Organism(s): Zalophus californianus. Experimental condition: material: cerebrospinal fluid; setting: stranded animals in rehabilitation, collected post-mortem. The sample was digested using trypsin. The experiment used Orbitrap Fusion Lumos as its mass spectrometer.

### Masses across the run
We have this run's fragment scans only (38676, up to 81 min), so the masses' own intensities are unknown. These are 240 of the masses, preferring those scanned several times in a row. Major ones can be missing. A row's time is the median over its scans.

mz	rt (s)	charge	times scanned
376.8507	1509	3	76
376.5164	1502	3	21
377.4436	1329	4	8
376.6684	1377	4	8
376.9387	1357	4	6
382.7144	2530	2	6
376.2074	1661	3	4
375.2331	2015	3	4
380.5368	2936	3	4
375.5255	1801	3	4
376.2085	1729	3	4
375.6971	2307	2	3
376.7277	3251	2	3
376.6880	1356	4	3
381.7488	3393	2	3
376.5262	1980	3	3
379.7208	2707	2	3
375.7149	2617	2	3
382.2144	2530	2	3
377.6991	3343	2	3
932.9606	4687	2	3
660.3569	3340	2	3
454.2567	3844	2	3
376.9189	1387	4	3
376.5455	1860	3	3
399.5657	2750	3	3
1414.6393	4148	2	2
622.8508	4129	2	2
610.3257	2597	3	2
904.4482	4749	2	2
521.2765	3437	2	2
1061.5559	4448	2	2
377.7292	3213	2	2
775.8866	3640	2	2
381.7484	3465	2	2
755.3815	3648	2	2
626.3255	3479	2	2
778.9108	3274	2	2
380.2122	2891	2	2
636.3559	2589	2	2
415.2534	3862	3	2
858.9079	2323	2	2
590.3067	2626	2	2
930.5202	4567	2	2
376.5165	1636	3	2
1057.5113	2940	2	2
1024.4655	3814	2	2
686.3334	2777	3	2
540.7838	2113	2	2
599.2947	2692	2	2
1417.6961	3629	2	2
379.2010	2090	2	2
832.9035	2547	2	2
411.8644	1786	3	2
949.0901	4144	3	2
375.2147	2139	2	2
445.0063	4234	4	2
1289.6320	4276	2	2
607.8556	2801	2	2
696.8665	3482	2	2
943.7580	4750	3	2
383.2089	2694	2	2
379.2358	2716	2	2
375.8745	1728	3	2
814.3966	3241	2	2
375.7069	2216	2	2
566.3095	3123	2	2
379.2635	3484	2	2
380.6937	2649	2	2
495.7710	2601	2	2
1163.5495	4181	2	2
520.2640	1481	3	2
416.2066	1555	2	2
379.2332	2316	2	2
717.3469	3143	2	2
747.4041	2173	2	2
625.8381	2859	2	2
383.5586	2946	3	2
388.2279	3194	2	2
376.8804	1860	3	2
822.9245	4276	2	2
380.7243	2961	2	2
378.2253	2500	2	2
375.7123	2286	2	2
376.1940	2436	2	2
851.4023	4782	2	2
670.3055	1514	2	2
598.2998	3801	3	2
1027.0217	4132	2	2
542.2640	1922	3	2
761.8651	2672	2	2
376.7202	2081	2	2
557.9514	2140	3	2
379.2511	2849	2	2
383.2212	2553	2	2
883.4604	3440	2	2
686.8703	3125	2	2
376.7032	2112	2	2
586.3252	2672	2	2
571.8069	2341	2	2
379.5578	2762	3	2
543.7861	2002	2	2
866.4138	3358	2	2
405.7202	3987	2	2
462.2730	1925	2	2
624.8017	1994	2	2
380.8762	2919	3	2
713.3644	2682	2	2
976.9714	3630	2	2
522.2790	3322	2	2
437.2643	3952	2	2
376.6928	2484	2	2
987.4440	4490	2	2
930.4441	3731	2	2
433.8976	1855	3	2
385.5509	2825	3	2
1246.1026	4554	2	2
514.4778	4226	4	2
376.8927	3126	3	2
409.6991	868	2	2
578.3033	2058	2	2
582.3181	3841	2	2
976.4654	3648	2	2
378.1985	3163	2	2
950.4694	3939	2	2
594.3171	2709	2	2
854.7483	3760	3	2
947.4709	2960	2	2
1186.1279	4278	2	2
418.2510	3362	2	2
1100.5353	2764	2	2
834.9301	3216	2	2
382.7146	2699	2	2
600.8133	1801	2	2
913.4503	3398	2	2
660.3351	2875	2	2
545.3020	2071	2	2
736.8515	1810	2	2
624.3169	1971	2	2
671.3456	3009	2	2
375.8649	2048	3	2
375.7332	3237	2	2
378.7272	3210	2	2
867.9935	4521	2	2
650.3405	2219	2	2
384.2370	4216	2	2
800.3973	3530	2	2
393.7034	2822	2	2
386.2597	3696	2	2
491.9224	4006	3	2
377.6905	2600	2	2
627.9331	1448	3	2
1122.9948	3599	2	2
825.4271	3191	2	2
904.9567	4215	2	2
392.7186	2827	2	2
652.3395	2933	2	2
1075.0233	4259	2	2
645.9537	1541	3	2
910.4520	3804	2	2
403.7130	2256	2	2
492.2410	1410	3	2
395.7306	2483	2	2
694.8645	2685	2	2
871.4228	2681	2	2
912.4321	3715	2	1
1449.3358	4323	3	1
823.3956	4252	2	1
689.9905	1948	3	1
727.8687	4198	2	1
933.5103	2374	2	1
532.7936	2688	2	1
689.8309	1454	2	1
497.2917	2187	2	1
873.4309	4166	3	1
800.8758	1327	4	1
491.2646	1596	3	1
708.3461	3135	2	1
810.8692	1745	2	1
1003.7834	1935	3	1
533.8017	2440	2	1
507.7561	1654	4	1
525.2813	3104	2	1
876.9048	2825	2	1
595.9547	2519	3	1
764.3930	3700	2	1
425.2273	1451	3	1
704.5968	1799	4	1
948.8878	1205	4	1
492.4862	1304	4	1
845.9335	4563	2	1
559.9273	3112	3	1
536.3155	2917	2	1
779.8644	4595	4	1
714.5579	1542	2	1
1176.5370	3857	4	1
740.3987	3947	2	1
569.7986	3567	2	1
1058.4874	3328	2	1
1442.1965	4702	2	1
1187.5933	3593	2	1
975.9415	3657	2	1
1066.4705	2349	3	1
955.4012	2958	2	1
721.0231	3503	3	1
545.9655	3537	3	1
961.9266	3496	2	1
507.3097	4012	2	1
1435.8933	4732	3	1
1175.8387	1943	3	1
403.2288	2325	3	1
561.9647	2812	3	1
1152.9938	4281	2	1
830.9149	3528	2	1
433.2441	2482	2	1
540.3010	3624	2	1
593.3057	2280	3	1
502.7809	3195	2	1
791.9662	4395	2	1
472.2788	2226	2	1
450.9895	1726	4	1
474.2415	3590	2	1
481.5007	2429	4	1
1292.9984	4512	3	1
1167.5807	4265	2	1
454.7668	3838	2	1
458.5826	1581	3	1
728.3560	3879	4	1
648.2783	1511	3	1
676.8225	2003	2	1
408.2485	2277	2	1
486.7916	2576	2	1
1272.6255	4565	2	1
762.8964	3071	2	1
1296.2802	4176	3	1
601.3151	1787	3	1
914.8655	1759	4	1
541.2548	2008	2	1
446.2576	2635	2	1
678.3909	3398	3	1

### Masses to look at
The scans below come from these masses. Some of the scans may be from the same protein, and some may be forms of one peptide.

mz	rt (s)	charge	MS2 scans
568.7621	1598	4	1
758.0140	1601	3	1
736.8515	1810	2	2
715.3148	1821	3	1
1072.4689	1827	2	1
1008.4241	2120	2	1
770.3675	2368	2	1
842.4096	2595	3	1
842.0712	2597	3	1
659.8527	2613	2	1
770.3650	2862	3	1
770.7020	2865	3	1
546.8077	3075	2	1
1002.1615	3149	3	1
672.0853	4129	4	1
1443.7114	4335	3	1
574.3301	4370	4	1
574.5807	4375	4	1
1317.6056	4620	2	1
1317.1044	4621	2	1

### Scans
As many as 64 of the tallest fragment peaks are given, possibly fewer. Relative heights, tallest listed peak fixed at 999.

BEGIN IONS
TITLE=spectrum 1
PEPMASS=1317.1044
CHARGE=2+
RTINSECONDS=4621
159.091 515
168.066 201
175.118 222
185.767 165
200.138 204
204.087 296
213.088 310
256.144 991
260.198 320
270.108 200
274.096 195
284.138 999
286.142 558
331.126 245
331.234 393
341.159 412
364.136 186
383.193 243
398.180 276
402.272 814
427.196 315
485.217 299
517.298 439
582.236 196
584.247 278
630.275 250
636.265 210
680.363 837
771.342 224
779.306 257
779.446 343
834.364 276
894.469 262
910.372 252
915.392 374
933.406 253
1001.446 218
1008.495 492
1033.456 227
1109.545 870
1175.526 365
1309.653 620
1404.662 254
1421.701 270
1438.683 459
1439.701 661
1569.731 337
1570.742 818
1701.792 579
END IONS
What each peak is: 260.198 -> y2 +LK, 331.234 -> y3 +A, 402.272 -> y4 +A, 517.298 -> y5 +D, 680.363 -> y6 +Y, 894.469 -> y8 +DV, 1008.495 -> y9 +N, 1109.545 -> y10 +T, 1309.653 -> y12 +SL, 1438.683 -> y13 +E, 1569.731 -> y14 +M, 286.142 -> b3 +VAD, 383.193 -> b4 +P, 933.406 -> b9, 1421.701 -> y13-NH3, 915.392 -> b9-H2O, 213.088 -> DP internal, 256.144 -> PW-CO internal, 284.138 -> PW internal, 331.126 -> TND internal, 341.159 -> PWG internal, 398.180 -> PWGG internal, 485.217 -> PWGGS internal, 159.091 -> immonium W
Peptide call: VADPWGGSYMMESLTNDVYDAALK
ID confidence: 99%
Source protein: Methylmalonyl-CoA mutase, mitochondrial (MMUT, A0A6J2DPJ6)

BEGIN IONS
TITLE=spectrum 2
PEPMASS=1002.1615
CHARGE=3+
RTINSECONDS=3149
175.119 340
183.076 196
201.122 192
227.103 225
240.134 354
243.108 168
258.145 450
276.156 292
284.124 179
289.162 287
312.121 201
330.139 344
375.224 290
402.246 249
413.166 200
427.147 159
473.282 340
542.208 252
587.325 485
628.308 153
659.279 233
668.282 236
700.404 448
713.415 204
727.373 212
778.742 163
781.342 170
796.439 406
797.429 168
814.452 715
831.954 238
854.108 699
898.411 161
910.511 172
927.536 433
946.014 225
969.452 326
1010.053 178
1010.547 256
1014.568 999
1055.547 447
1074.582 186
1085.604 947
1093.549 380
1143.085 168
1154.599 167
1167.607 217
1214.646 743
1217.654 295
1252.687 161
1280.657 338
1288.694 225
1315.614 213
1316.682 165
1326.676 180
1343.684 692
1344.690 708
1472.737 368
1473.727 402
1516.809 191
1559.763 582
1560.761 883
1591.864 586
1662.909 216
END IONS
What each peak is: 276.156 -> y2 +EK, 375.224 -> y3 +V, 910.511 -> y8, 1252.687 -> y11 +GER, 1591.864 -> y14 +PLE, 796.439 -> y14 2+, 1662.909 -> y15 +A, 831.954 -> y15 2+, 946.014 -> y17 2+ +EV, 1010.053 -> y18 2+ +K, 1074.582 -> y19 2+ +E, 1167.607 -> y21 2+ +GE, 1280.657 -> y23 2+ +PE, 542.208 -> b5, 1315.614 -> b24 2+, 258.145 -> y2-H2O, 183.076 -> b2-H2O, 312.121 -> b3-H2O, 427.147 -> b4-H2O, 284.124 -> PEG internal, 413.166 -> AEDP internal, 1010.547 -> y18 2+ M+1
Peptide call: EAEDPEGEEKEVAPLEGERPLPVEVEK
ID confidence: 90%
Source protein: Hepatoma-derived growth factor isoform X1 (HDGF, A0A6J2EW23)

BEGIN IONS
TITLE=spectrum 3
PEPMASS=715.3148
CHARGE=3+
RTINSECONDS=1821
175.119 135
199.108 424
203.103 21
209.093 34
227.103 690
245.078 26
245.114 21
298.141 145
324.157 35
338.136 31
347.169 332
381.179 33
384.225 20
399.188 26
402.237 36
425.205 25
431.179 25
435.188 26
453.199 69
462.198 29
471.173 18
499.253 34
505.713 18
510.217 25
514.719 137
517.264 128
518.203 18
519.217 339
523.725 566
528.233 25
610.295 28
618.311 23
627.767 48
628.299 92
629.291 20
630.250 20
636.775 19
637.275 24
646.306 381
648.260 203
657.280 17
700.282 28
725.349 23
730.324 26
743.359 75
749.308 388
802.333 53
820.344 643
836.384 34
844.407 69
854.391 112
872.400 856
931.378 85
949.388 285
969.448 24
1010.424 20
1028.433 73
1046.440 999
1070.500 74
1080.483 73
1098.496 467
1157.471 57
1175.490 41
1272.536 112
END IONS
What each peak is: 175.119 -> y1 +R, 347.169 -> y3 +GD, 462.198 -> y4 +D, 519.217 -> y5 +G, 648.260 -> y6 +E, 749.308 -> y7 +T, 820.344 -> y8 +A, 949.388 -> y9 +E, 1046.440 -> y10 +P, 523.725 -> y10 2+, 1175.490 -> y11 +E, 1272.536 -> y12 +P, 636.775 -> y12 2+, 402.237 -> b4, 517.264 -> b5 +D, 646.306 -> b6 +E, 743.359 -> b7 +P, 872.400 -> b8 +E, 969.448 -> b9 +P, 1098.496 -> b10 +E, 630.250 -> y6-H2O, 802.333 -> y8-H2O, 931.378 -> y9-H2O, 1028.433 -> y10-H2O, 514.719 -> y10-H2O 2+, 1157.471 -> y11-H2O, 627.767 -> y12-H2O 2+, 199.108 -> b2-NH3, 384.225 -> b4-H2O, 499.253 -> b5-H2O, 628.299 -> b6-H2O, 725.349 -> b7-H2O, 854.391 -> b8-H2O, 1080.483 -> b10-H2O, 618.311 -> a6, 844.407 -> a8, 1070.500 -> a10, 209.093 -> EP-H2O internal, 227.103 -> EP internal, 245.078 -> DE internal, 298.141 -> PEA internal, 324.157 -> PEP internal, 399.188 -> PEAT internal, 431.179 -> SVDE internal, 453.199 -> EPEP internal, 471.173 -> DEPE internal, 528.233 -> PEATE internal, 637.275 -> y12 2+ M+1
Peptide call: KSSVDEPEPEPEATEGDGDR
ID confidence: 99%
Source protein: Hepatoma-derived growth factor isoform X1 (HDGF, A0A6J2EW23)

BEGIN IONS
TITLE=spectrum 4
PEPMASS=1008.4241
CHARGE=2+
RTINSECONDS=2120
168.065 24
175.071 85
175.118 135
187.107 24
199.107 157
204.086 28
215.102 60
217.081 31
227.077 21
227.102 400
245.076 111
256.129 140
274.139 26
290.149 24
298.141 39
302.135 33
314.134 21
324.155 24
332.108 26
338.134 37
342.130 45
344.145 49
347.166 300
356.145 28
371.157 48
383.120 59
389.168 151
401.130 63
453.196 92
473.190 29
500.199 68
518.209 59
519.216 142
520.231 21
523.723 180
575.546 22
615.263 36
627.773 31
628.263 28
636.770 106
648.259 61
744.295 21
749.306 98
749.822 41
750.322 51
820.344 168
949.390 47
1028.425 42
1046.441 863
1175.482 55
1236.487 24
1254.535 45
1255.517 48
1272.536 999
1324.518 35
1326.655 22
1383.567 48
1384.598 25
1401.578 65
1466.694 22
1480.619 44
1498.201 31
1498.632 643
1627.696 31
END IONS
Relative to scan 3, the neutral mass is about 128.09 Da lighter. Shared peaks include scan 3's y7, y8, y9, y10, y10 2+, y11, y12 and y12 2+. Shifted by that mass: that scan's b4 to 274.139 (b3 here), b5 to 389.168 (b4 here), b6 to 518.209 (b5 here), b7 to 615.263 (b6 here).
What each peak is: 175.118 -> y1 +R, 290.149 -> y2 +D, 347.166 -> y3 +G, 519.216 -> y5 +GD, 648.259 -> y6 +E, 749.306 -> y7 +T, 820.344 -> y8 +A, 949.390 -> y9 +E, 1046.441 -> y10 +P, 523.723 -> y10 2+, 1175.482 -> y11 +E, 1272.536 -> y12 +P, 636.770 -> y12 2+, 1401.578 -> y13 +E, 1498.632 -> y14 +P, 749.822 -> y14 2+, 175.071 -> b2 +SS, 274.139 -> b3 +V, 389.168 -> b4 +D, 518.209 -> b5 +E, 615.263 -> b6 +P, 1028.425 -> y10-H2O, 1254.535 -> y12-H2O, 1255.517 -> y12-NH3, 627.773 -> y12-H2O 2+, 628.263 -> y12-NH3 2+, 1383.567 -> y13-H2O, 1480.619 -> y14-H2O, 256.129 -> b3-H2O, 371.157 -> b4-H2O, 500.199 -> b5-H2O, 187.107 -> SV internal, 199.107 -> EP-CO internal, 215.102 -> VD internal, 217.081 -> DE-CO internal, 227.102 -> EP internal, 245.076 -> DE internal, 298.141 -> PEA internal, 302.135 -> SVD internal, 324.155 -> PEP internal, 338.134 -> EPE-H2O internal, 342.130 -> DEP internal, 344.145 -> VDE internal, 356.145 -> EPE internal, 453.196 -> EPEP internal, 750.322 -> y14 2+ M+1
Peptide call: SSVDEPEPEPEATEGDGDR
ID confidence: 99%
Source protein: Hepatoma-derived growth factor isoform X1 (HDGF, A0A6J2EW23)

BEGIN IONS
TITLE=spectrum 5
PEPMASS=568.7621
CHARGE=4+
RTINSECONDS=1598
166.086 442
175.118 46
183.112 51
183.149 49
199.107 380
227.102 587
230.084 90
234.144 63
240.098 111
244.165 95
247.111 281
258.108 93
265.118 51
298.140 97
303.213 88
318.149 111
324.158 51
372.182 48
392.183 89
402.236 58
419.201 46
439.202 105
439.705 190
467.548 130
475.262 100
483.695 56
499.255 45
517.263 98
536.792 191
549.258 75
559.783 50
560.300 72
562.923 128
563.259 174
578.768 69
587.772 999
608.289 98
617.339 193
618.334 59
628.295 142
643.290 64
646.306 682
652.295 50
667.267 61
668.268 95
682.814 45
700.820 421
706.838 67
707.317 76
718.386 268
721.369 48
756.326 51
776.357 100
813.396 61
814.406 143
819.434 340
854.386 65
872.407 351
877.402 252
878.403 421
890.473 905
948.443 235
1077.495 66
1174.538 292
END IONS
Relative to scan 3, this peptide measures about 128.10 Da heavier. The peaks in common include that scan's b4, b5, b6 and b8. Shifted by that mass: that scan's y1 to 303.213 (y2 here), y3 to 475.262 (y4 here), y6 to 776.357 (y7 here), y7 to 877.402 (y8 here), y8 to 948.443 (y9 here).
What each peak is: 303.213 -> y2 +RK, 475.262 -> y4 +GD, 324.158 -> y6 2+ +GD, 776.357 -> y7 +E, 877.402 -> y8 +T, 439.202 -> y8 2+, 948.443 -> y9 +A, 1077.495 -> y10 +E, 1174.538 -> y11 +P, 587.772 -> y11 2+, 392.183 -> y11 3+, 652.295 -> y12 2+ +E, 700.820 -> y13 2+ +P, 467.548 -> y13 3+, 878.403 -> y16 2+ +EPE, 402.236 -> b4, 517.263 -> b5 +D, 646.306 -> b6 +E, 372.182 -> b7 2+ +P, 872.407 -> b8 +E, 578.768 -> y11-H2O 2+, 643.290 -> y12-H2O 2+, 756.326 -> y14-H2O 2+, 199.107 -> b2-NH3, 499.255 -> b5-H2O, 628.295 -> b6-H2O, 854.386 -> b8-H2O, 227.102 -> EP internal, 298.140 -> PEA internal
Peptide call: KSSVDEPEPEPEATEGDGDRK
ID confidence: 99%
Source protein: Hepatoma-derived growth factor isoform X1 (HDGF, A0A6J2EW23)

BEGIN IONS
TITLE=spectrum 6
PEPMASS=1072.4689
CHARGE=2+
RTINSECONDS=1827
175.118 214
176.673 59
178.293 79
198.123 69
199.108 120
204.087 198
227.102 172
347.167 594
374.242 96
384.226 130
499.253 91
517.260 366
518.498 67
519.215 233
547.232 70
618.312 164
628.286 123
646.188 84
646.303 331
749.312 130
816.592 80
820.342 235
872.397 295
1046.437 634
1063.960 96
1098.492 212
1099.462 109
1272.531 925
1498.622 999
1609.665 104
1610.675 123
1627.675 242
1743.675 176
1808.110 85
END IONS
Same neutral mass as scan 3, in a different charge state and at about the same time. Shared peaks include scan 3's b10, y1, y3, y5, y7, y8, y10 and y12.
What each peak is: 175.118 -> y1 +R, 347.167 -> y3 +GD, 519.215 -> y5 +GD, 749.312 -> y7 +TE, 820.342 -> y8 +A, 1046.437 -> y10 +PE, 1272.531 -> y12 +PE, 1498.622 -> y14 +PE, 1627.675 -> y15 +E, 517.260 -> b5, 646.303 -> b6 +E, 872.397 -> b8 +PE, 1098.492 -> b10 +PE, 1609.665 -> y15-H2O, 198.123 -> b2-H2O, 199.108 -> b2-NH3, 384.226 -> b4-H2O, 499.253 -> b5-H2O, 628.286 -> b6-H2O, 618.312 -> a6, 1063.960 -> precursor-NH3 2+, 227.102 -> EP internal, 1610.675 -> y15-H2O M+1
Peptide call: KSSVDEPEPEPEATEGDGDR
ID confidence: 90%
Source protein: Hepatoma-derived growth factor isoform X1 (HDGF, A0A6J2EW23)

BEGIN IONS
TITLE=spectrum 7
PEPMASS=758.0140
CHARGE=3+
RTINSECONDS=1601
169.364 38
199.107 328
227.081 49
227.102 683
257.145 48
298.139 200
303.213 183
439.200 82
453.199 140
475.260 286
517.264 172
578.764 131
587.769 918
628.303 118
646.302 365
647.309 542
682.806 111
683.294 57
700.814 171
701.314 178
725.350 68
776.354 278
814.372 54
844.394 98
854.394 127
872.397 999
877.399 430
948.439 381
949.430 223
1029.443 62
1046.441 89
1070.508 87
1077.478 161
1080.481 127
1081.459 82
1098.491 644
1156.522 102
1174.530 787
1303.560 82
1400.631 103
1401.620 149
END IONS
The same neutral mass as scan 5, in a different charge state and at about the same time. Shared peaks include that scan's y7, y8, y8 2+, y9, y10, y11, y11 2+ and y13 2+.
What each peak is: 303.213 -> y2 +RK, 475.260 -> y4 +GD, 647.309 -> y6 +GD, 776.354 -> y7 +E, 877.399 -> y8 +T, 439.200 -> y8 2+, 948.439 -> y9 +A, 1077.478 -> y10 +E, 1174.530 -> y11 +P, 587.769 -> y11 2+, 1303.560 -> y12 +E, 1400.631 -> y13 +P, 700.814 -> y13 2+, 517.264 -> b5, 646.302 -> b6 +E, 872.397 -> b8 +PE, 1098.491 -> b10 +PE, 1156.522 -> y11-H2O, 578.764 -> y11-H2O 2+, 199.107 -> b2-NH3, 725.350 -> b7-H2O, 854.394 -> b8-H2O, 1080.481 -> b10-H2O, 1081.459 -> b10-NH3, 227.102 -> EP internal, 298.139 -> PEA internal, 453.199 -> EPEP internal, 701.314 -> y13 2+ M+1
Peptide call: KSSVDEPEPEPEATEGDGDRK
ID confidence: 99%
Source protein: Hepatoma-derived growth factor isoform X1 (HDGF, A0A6J2EW23)

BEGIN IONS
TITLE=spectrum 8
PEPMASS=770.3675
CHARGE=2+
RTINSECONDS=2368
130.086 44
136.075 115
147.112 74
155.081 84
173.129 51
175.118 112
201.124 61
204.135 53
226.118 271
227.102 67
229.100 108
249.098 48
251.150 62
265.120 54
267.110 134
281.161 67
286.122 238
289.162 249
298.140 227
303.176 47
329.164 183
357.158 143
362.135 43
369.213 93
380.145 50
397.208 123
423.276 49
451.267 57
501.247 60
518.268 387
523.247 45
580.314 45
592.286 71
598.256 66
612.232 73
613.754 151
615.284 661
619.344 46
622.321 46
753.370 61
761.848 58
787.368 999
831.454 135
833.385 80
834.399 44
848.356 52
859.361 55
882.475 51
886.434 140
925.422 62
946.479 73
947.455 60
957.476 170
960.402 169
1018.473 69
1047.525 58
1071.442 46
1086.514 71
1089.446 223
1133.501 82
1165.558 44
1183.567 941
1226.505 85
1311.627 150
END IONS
What each peak is: 175.118 -> y1 +R, 518.268 -> y6, 787.368 -> y9 +PGD, 886.434 -> y10 +V, 957.476 -> y11 +A, 1086.514 -> y12 +E, 1183.567 -> y13 +P, 592.286 -> y13 2+, 1311.627 -> y15 +GA, 229.100 -> b2 +MP, 286.122 -> b3 +G, 357.158 -> b4 +A, 615.284 -> y7-H2O, 1165.558 -> y13-H2O, 329.164 -> a4, 761.848 -> precursor-NH3 2+, 155.081 -> PG internal, 226.118 -> PGA internal, 227.102 -> PE internal, 298.140 -> APE internal, 397.208 -> PEAV internal, 523.247 -> PGAPEA internal
Peptide call: MPGAPEAVPGDGAGASR
ID confidence: 99%
Source protein: Rho-associated protein kinase 2 (ROCK2, A0A6J2FEA7)
Likely also present: YESLTDPSKLDSGK [z=2] - 147.112 -> y1, 204.135 -> y2, 380.145 -> b3, 831.454 -> y8, 946.479 -> y9, 1047.525 -> y10

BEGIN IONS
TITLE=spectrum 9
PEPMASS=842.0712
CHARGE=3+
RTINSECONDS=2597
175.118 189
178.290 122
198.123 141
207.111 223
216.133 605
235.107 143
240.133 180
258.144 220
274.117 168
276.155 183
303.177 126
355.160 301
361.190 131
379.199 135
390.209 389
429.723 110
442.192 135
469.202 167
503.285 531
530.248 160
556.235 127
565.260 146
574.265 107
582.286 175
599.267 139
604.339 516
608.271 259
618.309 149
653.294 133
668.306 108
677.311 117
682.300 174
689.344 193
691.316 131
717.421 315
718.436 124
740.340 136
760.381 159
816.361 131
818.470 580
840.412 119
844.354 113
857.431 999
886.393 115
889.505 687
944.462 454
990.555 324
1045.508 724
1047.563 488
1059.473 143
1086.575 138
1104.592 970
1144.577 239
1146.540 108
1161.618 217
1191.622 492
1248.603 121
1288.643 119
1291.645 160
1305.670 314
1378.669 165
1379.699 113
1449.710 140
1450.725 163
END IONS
What each peak is: 276.155 -> y2 +EK, 503.285 -> y4 +NI, 618.309 -> y5 +D, 689.344 -> y6 +A, 760.381 -> y7 +A, 857.431 -> y8 +P, 944.462 -> y9 +S, 1045.508 -> y10 +T, 1144.577 -> y11 +V, 1291.645 -> y12 +F, 1378.669 -> y13 +S, 216.133 -> b2 +SK, 379.199 -> b3 +Y, 1059.473 -> b10, 530.248 -> b10 2+, 740.340 -> b14 2+, 258.144 -> y2-H2O, 840.412 -> y8-NH3, 198.123 -> b2-H2O, 361.190 -> b3-H2O, 608.271 -> b12-H2O 2+, 682.300 -> b13-NH3 2+, 207.111 -> SF-CO internal, 235.107 -> SF internal, 240.133 -> PAA internal, 355.160 -> PAAD internal, 469.202 -> PAADN internal, 582.286 -> PAADNI internal
Peptide call: SKYDSNLGGHSSFVTSPAADNIEK
ID confidence: 99%
Source protein: OCIA domain-containing protein 1 (LOC113933341, A0A6P9FD02)

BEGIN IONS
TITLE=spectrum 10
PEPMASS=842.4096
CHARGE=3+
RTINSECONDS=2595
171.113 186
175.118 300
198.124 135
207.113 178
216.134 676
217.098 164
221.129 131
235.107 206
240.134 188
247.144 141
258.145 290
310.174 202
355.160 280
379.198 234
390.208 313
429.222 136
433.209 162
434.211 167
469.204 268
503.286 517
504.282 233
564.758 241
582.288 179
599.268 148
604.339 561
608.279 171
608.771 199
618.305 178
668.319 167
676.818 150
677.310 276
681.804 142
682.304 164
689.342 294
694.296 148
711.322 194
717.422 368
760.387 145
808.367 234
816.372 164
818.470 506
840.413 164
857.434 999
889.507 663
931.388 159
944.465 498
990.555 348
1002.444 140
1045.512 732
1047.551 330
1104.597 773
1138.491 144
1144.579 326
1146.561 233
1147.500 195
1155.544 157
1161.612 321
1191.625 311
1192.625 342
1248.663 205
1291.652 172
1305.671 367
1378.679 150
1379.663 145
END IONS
What each peak is: 503.286 -> y4, 618.305 -> y5 +D, 689.342 -> y6 +A, 760.387 -> y7 +A, 857.434 -> y8 +P, 429.222 -> y8 2+, 944.465 -> y9 +S, 1045.512 -> y10 +T, 1144.579 -> y11 +V, 1291.652 -> y12 +F, 1378.679 -> y13 +S, 216.134 -> b2 +SK, 379.198 -> b3 +Y, 433.209 -> b8 2+, 258.145 -> y2-H2O, 840.413 -> y8-NH3, 198.124 -> b2-H2O, 564.758 -> b11-H2O 2+, 608.279 -> b12-H2O 2+, 608.771 -> b12-NH3 2+, 681.804 -> b13-H2O 2+, 682.304 -> b13-NH3 2+, 1002.444 -> b20-H2O 2+, 240.134 -> PAA internal, 355.160 -> PAAD internal, 469.204 -> PAADN internal, 582.288 -> PAADNI internal
Peptide call: SKYDSNLGGHSSFVTSPAADNIEK selected as M+1
ID confidence: 90%
Could also be: SKYDSN[+0.9840]LGGHSSFVTSPAADNIEK - 10%
Source protein: OCIA domain-containing protein 1 (LOC113933341, A0A6P9FD02)

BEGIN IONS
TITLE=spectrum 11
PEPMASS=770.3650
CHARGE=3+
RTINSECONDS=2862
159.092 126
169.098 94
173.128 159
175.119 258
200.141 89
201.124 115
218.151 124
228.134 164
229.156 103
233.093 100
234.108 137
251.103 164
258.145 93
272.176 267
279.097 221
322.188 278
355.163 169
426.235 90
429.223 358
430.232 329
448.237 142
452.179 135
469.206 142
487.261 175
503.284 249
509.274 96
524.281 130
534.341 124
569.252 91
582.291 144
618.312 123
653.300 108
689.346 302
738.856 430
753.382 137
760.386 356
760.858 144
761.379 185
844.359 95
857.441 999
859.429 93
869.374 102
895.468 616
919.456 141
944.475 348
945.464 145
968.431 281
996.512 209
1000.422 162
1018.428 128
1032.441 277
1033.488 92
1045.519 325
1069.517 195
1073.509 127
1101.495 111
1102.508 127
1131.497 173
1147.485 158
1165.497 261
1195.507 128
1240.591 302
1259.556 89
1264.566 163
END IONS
Against scan 9, the neutral mass is about 215.12 Da lighter. Shared peaks include scan 9's y4, y5, y6, y7, y8, y9 and y10. Moved by the same mass: that scan's b10 to 844.359 (b8 here).
What each peak is: 503.284 -> y4, 618.312 -> y5 +D, 689.346 -> y6 +A, 760.386 -> y7 +A, 857.441 -> y8 +P, 429.223 -> y8 2+, 944.475 -> y9 +S, 1045.519 -> y10 +T, 1073.509 -> y21 2+, 279.097 -> b2 +YD, 844.359 -> b8, 1018.428 -> b10 +SS, 1165.497 -> b11 +F, 1264.566 -> b12 +V, 258.145 -> y2-H2O, 1000.422 -> b10-H2O, 1147.485 -> b11-H2O, 251.103 -> a2, 228.134 -> LGG internal, 355.163 -> PAAD internal, 469.206 -> PAADN internal, 582.291 -> PAADNI internal
Peptide call: YDSNLGGHSSFVTSPAADNIEK
ID confidence: 99%
Source protein: OCIA domain-containing protein 1 (LOC113933341, A0A6P9FD02)

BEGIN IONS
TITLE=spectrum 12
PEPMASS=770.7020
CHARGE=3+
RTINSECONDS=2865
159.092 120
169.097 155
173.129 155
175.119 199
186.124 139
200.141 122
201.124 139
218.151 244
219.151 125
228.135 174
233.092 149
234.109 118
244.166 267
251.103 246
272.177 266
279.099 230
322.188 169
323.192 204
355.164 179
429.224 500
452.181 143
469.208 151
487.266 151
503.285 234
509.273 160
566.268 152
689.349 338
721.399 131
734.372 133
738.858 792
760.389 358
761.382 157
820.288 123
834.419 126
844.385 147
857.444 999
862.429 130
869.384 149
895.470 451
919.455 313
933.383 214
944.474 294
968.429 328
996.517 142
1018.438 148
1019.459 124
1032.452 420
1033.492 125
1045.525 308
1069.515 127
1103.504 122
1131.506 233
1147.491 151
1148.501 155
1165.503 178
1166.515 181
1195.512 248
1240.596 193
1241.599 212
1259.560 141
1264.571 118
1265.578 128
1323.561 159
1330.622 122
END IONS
What each peak is: 503.285 -> y4, 689.349 -> y6 +AD, 760.389 -> y7 +A, 857.444 -> y8 +P, 429.224 -> y8 2+, 944.474 -> y9 +S, 1045.525 -> y10 +T, 279.099 -> b2 +YD, 1018.438 -> b10, 1165.503 -> b11 +F, 1264.571 -> b12 +V, 1147.491 -> b11-H2O, 251.103 -> a2, 228.135 -> LGG internal, 355.164 -> PAAD internal, 469.208 -> PAADN internal, 1148.501 -> b11-H2O M+1, 1166.515 -> b11 M+1, 1265.578 -> b12 M+1
Peptide call: YDSNLGGHSSFVTSPAADNIEK selected as M+1
ID confidence: 90%
Source protein: OCIA domain-containing protein 1 (LOC113933341, A0A6P9FD02)

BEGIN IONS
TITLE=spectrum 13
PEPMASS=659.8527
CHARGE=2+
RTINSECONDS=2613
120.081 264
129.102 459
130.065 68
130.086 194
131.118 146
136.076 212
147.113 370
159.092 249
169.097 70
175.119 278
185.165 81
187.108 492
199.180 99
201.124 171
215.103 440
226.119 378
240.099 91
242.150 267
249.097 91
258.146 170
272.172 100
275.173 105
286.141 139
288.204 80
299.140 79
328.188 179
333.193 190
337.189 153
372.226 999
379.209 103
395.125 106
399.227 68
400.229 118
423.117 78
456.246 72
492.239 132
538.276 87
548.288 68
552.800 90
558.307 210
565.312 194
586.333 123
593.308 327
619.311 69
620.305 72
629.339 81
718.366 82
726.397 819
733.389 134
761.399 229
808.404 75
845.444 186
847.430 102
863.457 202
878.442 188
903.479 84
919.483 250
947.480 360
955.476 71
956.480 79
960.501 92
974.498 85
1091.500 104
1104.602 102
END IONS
What each peak is: 147.113 -> y1 +K, 275.173 -> y2 +Q, 372.226 -> y3 +P, 558.307 -> y4 +W, 629.339 -> y5 +A, 726.397 -> y6 +P, 863.457 -> y7 +H, 1104.602 -> y9 +LQ, 552.800 -> y9 2+, 215.103 -> b2 +DV, 328.188 -> b3 +L, 456.246 -> b4 +Q, 593.308 -> b5 +H, 761.399 -> b7 +PA, 947.480 -> b8 +W, 129.102 -> y1-H2O, 130.086 -> y1-NH3, 258.146 -> y2-NH3, 974.498 -> y8-NH3, 187.108 -> a2, 565.312 -> a5, 919.483 -> a8, 169.097 -> PA internal, 226.119 -> PQ internal, 242.150 -> LQ internal, 379.209 -> LQH internal, 492.239 -> HPAW internal, 159.092 -> immonium W
Peptide call: DVLQHPAWPQK
ID confidence: 99%
Source protein: Collagen alpha-1(XVIII) chain (COL18A1, A0A6J2C5P1)

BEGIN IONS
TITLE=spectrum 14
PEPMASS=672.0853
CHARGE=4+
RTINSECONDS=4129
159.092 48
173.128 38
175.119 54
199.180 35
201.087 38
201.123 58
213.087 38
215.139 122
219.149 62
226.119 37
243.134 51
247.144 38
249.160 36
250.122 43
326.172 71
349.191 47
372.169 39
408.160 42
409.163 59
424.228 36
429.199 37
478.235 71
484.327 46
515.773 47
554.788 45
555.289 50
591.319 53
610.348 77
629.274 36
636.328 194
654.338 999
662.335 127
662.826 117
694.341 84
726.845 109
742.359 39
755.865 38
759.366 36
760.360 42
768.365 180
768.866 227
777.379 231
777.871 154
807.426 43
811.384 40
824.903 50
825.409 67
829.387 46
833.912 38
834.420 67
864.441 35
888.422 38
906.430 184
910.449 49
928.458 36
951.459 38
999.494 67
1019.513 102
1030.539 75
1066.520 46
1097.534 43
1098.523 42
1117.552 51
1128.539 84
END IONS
What each peak is: 250.122 -> y2 +CK, 349.191 -> y3 +V, 478.235 -> y4 +E, 591.319 -> y5 +I, 777.379 -> y7 +DA, 906.430 -> y8 +E, 1019.513 -> y9 +L, 726.845 -> b13 2+, 833.912 -> b15 2+ +TL, 759.366 -> y7-H2O, 760.360 -> y7-NH3, 888.422 -> y8-H2O, 768.365 -> b14-H2O 2+, 824.903 -> b15-H2O 2+, 825.409 -> b15-NH3 2+, 429.199 -> LEDA internal, 768.866 -> b14-H2O 2+ M+1, 834.420 -> b15 2+ M+1
Peptide call: KPFPINHGETSDETLLEDAIEVCK
ID confidence: 90%
Source protein: Ubiquitin carboxyl-terminal hydrolase (UCHL3, A0A6J2CR71)

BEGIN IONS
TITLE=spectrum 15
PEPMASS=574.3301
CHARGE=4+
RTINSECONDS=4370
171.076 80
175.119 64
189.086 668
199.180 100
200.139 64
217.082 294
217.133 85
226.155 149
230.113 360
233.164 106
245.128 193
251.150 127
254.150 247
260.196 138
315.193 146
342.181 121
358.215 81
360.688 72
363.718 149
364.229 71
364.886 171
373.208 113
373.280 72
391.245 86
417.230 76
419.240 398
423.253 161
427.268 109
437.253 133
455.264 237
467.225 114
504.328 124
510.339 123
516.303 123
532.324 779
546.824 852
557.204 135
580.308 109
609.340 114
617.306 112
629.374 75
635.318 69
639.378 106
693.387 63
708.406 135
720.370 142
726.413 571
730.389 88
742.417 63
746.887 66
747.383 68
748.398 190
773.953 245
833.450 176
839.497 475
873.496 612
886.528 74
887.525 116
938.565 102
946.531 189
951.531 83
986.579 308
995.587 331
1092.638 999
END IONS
What each peak is: 260.196 -> y2 +LK, 373.280 -> y3 +L, 510.339 -> y4 +H, 639.378 -> y5 +E, 726.413 -> y6 +S, 839.497 -> y7 +L, 938.565 -> y8 +V, 995.587 -> y9 +G, 1092.638 -> y10 +P, 546.824 -> y10 2+, 364.886 -> y10 3+, 773.953 -> y14 2+, 516.303 -> y14 3+, 217.082 -> b2 +DT, 635.318 -> b6, 748.398 -> b7 +I, 708.406 -> y6-H2O, 617.306 -> b6-H2O, 730.389 -> b7-H2O, 189.086 -> a2, 217.133 -> PF-CO internal, 245.128 -> PF internal, 251.150 -> LH internal, 254.150 -> PGV internal, 342.181 -> PPF internal, 358.215 -> PFI internal, 419.240 -> PALH internal, 455.264 -> IPPF internal, 467.225 -> LSEH internal, 532.324 -> PALHI internal, 609.340 -> PPFIPG internal, 629.374 -> PALHIP internal
Peptide call: DTPALHIPPFIPGVLSEHLLK
ID confidence: 99%
Source protein: Protein phosphatase 1 regulatory subunit 17 (PPP1R17, A0A6J2BK45)

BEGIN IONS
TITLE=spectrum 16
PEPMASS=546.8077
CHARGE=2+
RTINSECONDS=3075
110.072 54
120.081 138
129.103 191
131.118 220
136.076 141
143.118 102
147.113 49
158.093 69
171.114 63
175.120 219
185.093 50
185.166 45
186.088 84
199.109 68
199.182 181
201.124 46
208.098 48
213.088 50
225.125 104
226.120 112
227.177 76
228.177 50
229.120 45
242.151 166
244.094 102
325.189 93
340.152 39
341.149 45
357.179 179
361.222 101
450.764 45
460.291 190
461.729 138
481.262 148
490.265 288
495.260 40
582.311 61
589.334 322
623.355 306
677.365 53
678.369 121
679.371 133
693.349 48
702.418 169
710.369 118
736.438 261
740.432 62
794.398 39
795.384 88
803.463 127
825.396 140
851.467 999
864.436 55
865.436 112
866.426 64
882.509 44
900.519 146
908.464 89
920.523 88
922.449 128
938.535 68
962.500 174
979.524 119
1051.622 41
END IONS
What each peak is: 175.120 -> y1 +R, 460.291 -> y4 +SVV, 623.355 -> y5 +Y, 736.438 -> y6 +L, 851.467 -> y7 +D, 979.524 -> y8 +Q, 490.265 -> y8 2+, 242.151 -> b2 +LQ, 357.179 -> b3 +D, 158.093 -> y1-NH3, 962.500 -> y8-NH3, 481.262 -> y8-H2O 2+, 225.125 -> b2-NH3, 340.152 -> b3-NH3, 201.124 -> DL-CO internal, 229.120 -> DL internal, 244.094 -> QD internal, 136.076 -> immonium Y
Peptide call: LQDLYSVVR
ID confidence: 99%
Source protein: Collagen alpha-1(XVIII) chain (COL18A1, A0A6J2C5P1)
Likely also present: KVPQVSTPTLVEVSR [z=3] - 361.222 -> y3, 589.334 -> y5, 702.418 -> y6, 740.432 -> b7, 803.463 -> y7, 900.519 -> y8, 938.535 -> b9, 1051.622 -> b10

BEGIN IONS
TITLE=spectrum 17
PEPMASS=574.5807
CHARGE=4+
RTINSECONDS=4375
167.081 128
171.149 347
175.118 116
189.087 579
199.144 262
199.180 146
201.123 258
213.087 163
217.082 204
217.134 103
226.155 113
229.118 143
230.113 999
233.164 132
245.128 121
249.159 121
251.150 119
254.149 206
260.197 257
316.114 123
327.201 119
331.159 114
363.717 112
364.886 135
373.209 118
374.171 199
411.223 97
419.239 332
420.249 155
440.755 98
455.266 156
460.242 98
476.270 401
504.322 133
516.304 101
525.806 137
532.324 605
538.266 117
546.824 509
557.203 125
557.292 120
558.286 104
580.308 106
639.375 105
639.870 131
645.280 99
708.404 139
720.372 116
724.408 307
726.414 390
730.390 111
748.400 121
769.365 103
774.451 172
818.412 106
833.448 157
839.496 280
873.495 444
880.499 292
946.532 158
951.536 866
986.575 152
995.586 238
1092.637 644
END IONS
What each peak is: 260.197 -> y2 +LK, 639.375 -> y5 +EHL, 726.414 -> y6 +S, 839.496 -> y7 +L, 420.249 -> y7 2+, 995.586 -> y9 +GV, 1092.637 -> y10 +P, 546.824 -> y10 2+, 364.886 -> y10 3+, 516.304 -> y14 3+, 217.082 -> b2 +DT, 748.400 -> b7, 708.404 -> y6-H2O, 730.390 -> b7-H2O, 189.087 -> a2, 254.149 -> PGV internal, 419.239 -> PALH internal, 455.266 -> IPPF internal, 532.324 -> PALHI internal
Peptide call: DTPALHIPPFIPGVLSEHLLK selected as M+1
ID confidence: 90%
Source protein: Protein phosphatase 1 regulatory subunit 17 (PPP1R17, A0A6J2BK45)

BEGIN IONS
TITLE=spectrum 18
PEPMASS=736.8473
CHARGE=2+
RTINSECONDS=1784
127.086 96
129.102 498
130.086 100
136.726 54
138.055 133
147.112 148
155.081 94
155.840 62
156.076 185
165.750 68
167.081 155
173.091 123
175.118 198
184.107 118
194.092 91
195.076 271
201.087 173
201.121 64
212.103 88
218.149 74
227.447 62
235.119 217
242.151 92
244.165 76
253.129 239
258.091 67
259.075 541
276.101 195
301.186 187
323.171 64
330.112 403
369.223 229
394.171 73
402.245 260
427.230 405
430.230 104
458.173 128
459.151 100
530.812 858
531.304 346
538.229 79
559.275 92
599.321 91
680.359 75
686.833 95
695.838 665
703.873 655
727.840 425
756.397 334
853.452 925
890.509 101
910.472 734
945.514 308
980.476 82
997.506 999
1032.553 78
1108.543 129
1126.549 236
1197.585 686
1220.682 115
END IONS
What each peak is: 175.118 -> y1 +R, 402.245 -> y4 +GGL, 756.397 -> y7 +PQE, 853.452 -> y8 +P, 427.230 -> y8 2+, 910.472 -> y9 +G, 997.506 -> y10 +S, 1126.549 -> y11 +E, 1197.585 -> y12 +A, 276.101 -> b2 +QM[+15.9949], 980.476 -> y10-NH3, 1108.543 -> y11-H2O, 212.103 -> b2-CH4SO, 258.091 -> b2-H2O, 259.075 -> b2-NH3, 330.112 -> b3-NH3, 458.173 -> b4-H2O, 459.151 -> b4-NH3, 727.840 -> precursor-H2O 2+, 127.086 -> GP-CO internal, 155.081 -> GP internal, 173.091 -> AE-CO internal, 201.087 -> AE internal, 323.171 -> PPQ internal
Peptide call: QM[+15.9949]AESGPPQEGGLR
ID confidence: 99%
Source protein: Small VCP/p97-interacting protein isoform X1 (LOC113914088, A0A6J2BUK0)

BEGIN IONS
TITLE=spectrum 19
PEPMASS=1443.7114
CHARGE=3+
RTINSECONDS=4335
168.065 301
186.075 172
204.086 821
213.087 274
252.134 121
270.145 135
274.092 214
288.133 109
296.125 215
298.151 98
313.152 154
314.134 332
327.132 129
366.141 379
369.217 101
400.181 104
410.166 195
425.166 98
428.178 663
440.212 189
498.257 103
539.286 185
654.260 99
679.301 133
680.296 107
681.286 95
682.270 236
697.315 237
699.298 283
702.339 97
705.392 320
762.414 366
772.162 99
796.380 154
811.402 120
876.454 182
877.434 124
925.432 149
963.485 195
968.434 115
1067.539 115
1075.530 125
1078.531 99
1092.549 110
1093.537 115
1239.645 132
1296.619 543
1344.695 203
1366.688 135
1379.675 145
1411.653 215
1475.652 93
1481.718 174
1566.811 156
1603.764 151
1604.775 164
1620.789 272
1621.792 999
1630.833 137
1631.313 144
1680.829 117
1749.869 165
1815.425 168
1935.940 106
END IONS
What each peak is: none
Peptide call: unidentified

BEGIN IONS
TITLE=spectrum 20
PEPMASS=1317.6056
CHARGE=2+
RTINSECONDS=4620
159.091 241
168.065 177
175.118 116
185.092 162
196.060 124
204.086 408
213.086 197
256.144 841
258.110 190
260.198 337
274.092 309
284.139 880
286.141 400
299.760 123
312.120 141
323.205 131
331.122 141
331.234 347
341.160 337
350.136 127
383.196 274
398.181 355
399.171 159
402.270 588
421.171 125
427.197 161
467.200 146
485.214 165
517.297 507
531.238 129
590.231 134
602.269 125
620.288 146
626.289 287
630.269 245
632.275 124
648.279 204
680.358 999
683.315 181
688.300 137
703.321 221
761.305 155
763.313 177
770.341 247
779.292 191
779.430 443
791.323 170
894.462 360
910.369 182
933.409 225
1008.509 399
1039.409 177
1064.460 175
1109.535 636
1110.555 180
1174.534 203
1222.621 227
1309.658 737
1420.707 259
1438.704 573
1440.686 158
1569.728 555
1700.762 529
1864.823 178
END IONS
What each peak is: 260.198 -> y2 +LK, 331.234 -> y3 +A, 402.270 -> y4 +A, 517.297 -> y5 +D, 680.358 -> y6 +Y, 779.430 -> y7 +V, 894.462 -> y8 +D, 1008.509 -> y9 +N, 1109.535 -> y10 +T, 1222.621 -> y11 +L, 1309.658 -> y12 +S, 1438.704 -> y13 +E, 1569.728 -> y14 +M, 1700.762 -> y15 +M, 1174.534 -> y21 2+, 286.141 -> b3 +VAD, 383.196 -> b4 +P, 626.289 -> b6 +WG, 683.315 -> b7 +G, 770.341 -> b8 +S, 933.409 -> b9 +Y, 1064.460 -> b10 +M, 1420.707 -> y13-H2O, 185.092 -> DP-CO internal, 213.086 -> DP internal, 256.144 -> PW-CO internal, 258.110 -> DAA internal, 284.139 -> PW internal, 331.122 -> TND internal, 341.160 -> PWG internal, 350.136 -> YDA internal, 398.181 -> PWGG internal, 421.171 -> YDAA internal, 485.214 -> PWGGS internal, 648.279 -> PWGGSY internal, 159.091 -> immonium W
Peptide call: VADPWGGSYMMESLTNDVYDAALK selected as M+1
ID confidence: 99%
Source protein: Methylmalonyl-CoA mutase, mitochondrial (MMUT, A0A6J2DPJ6)

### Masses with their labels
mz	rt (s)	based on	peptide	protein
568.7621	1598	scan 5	KSSVDEPEPEPEATEGDGDRK	HDGF
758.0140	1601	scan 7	KSSVDEPEPEPEATEGDGDRK	HDGF
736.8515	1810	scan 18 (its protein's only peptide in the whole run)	QM[+15.9949]AESGPPQEGGLR	Small VCP/p97-interacting protein isoform X1 (A0A6J2BUK0) (rests on one peptide)
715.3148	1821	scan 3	KSSVDEPEPEPEATEGDGDR	HDGF
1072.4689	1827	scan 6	KSSVDEPEPEPEATEGDGDR	HDGF
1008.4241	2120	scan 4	SSVDEPEPEPEATEGDGDR	HDGF
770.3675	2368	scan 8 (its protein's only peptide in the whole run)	MPGAPEAVPGDGAGASR	ROCK2 (rests on one peptide)
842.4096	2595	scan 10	SKYDSNLGGHSSFVTSPAADNIEK selected as M+1	OCIA domain-containing protein 1 (A0A6P9FD02)
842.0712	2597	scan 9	SKYDSNLGGHSSFVTSPAADNIEK	OCIA domain-containing protein 1 (A0A6P9FD02)
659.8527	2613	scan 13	DVLQHPAWPQK	COL18A1
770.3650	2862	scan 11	YDSNLGGHSSFVTSPAADNIEK	OCIA domain-containing protein 1 (A0A6P9FD02)
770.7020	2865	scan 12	YDSNLGGHSSFVTSPAADNIEK selected as M+1	OCIA domain-containing protein 1 (A0A6P9FD02)
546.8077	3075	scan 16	LQDLYSVVR	COL18A1
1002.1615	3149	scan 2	EAEDPEGEEKEVAPLEGERPLPVEVEK	HDGF
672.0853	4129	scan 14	KPFPINHGETSDETLLEDAIEVCK	UCHL3
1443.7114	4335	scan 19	not assigned	-
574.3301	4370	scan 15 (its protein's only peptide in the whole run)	DTPALHIPPFIPGVLSEHLLK	PPP1R17 (rests on one peptide)
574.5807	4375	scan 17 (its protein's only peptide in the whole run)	DTPALHIPPFIPGVLSEHLLK selected as M+1	PPP1R17 (rests on one peptide)
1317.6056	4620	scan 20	VADPWGGSYMMESLTNDVYDAALK selected as M+1	MMUT
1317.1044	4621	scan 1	VADPWGGSYMMESLTNDVYDAALK	MMUT

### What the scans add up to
- Scans 2, 3, 4, 5, 6 and 7: 4 peptides of Hepatoma-derived growth factor isoform X1 (HDGF, A0A6J2EW23). These scans cover residues 106-126 and 171-197 of its 248 residues.
- Scans 9, 10, 11 and 12: 2 peptides of OCIA domain-containing protein 1 (LOC113933341, A0A6P9FD02). These scans cover residues 133-156 of its 248 residues.
- Scans 13 and 16: 2 peptides of Collagen alpha-1(XVIII) chain (COL18A1, A0A6J2C5P1). These scans cover residues 1595-1603 and 1648-1658 of its 1725 residues.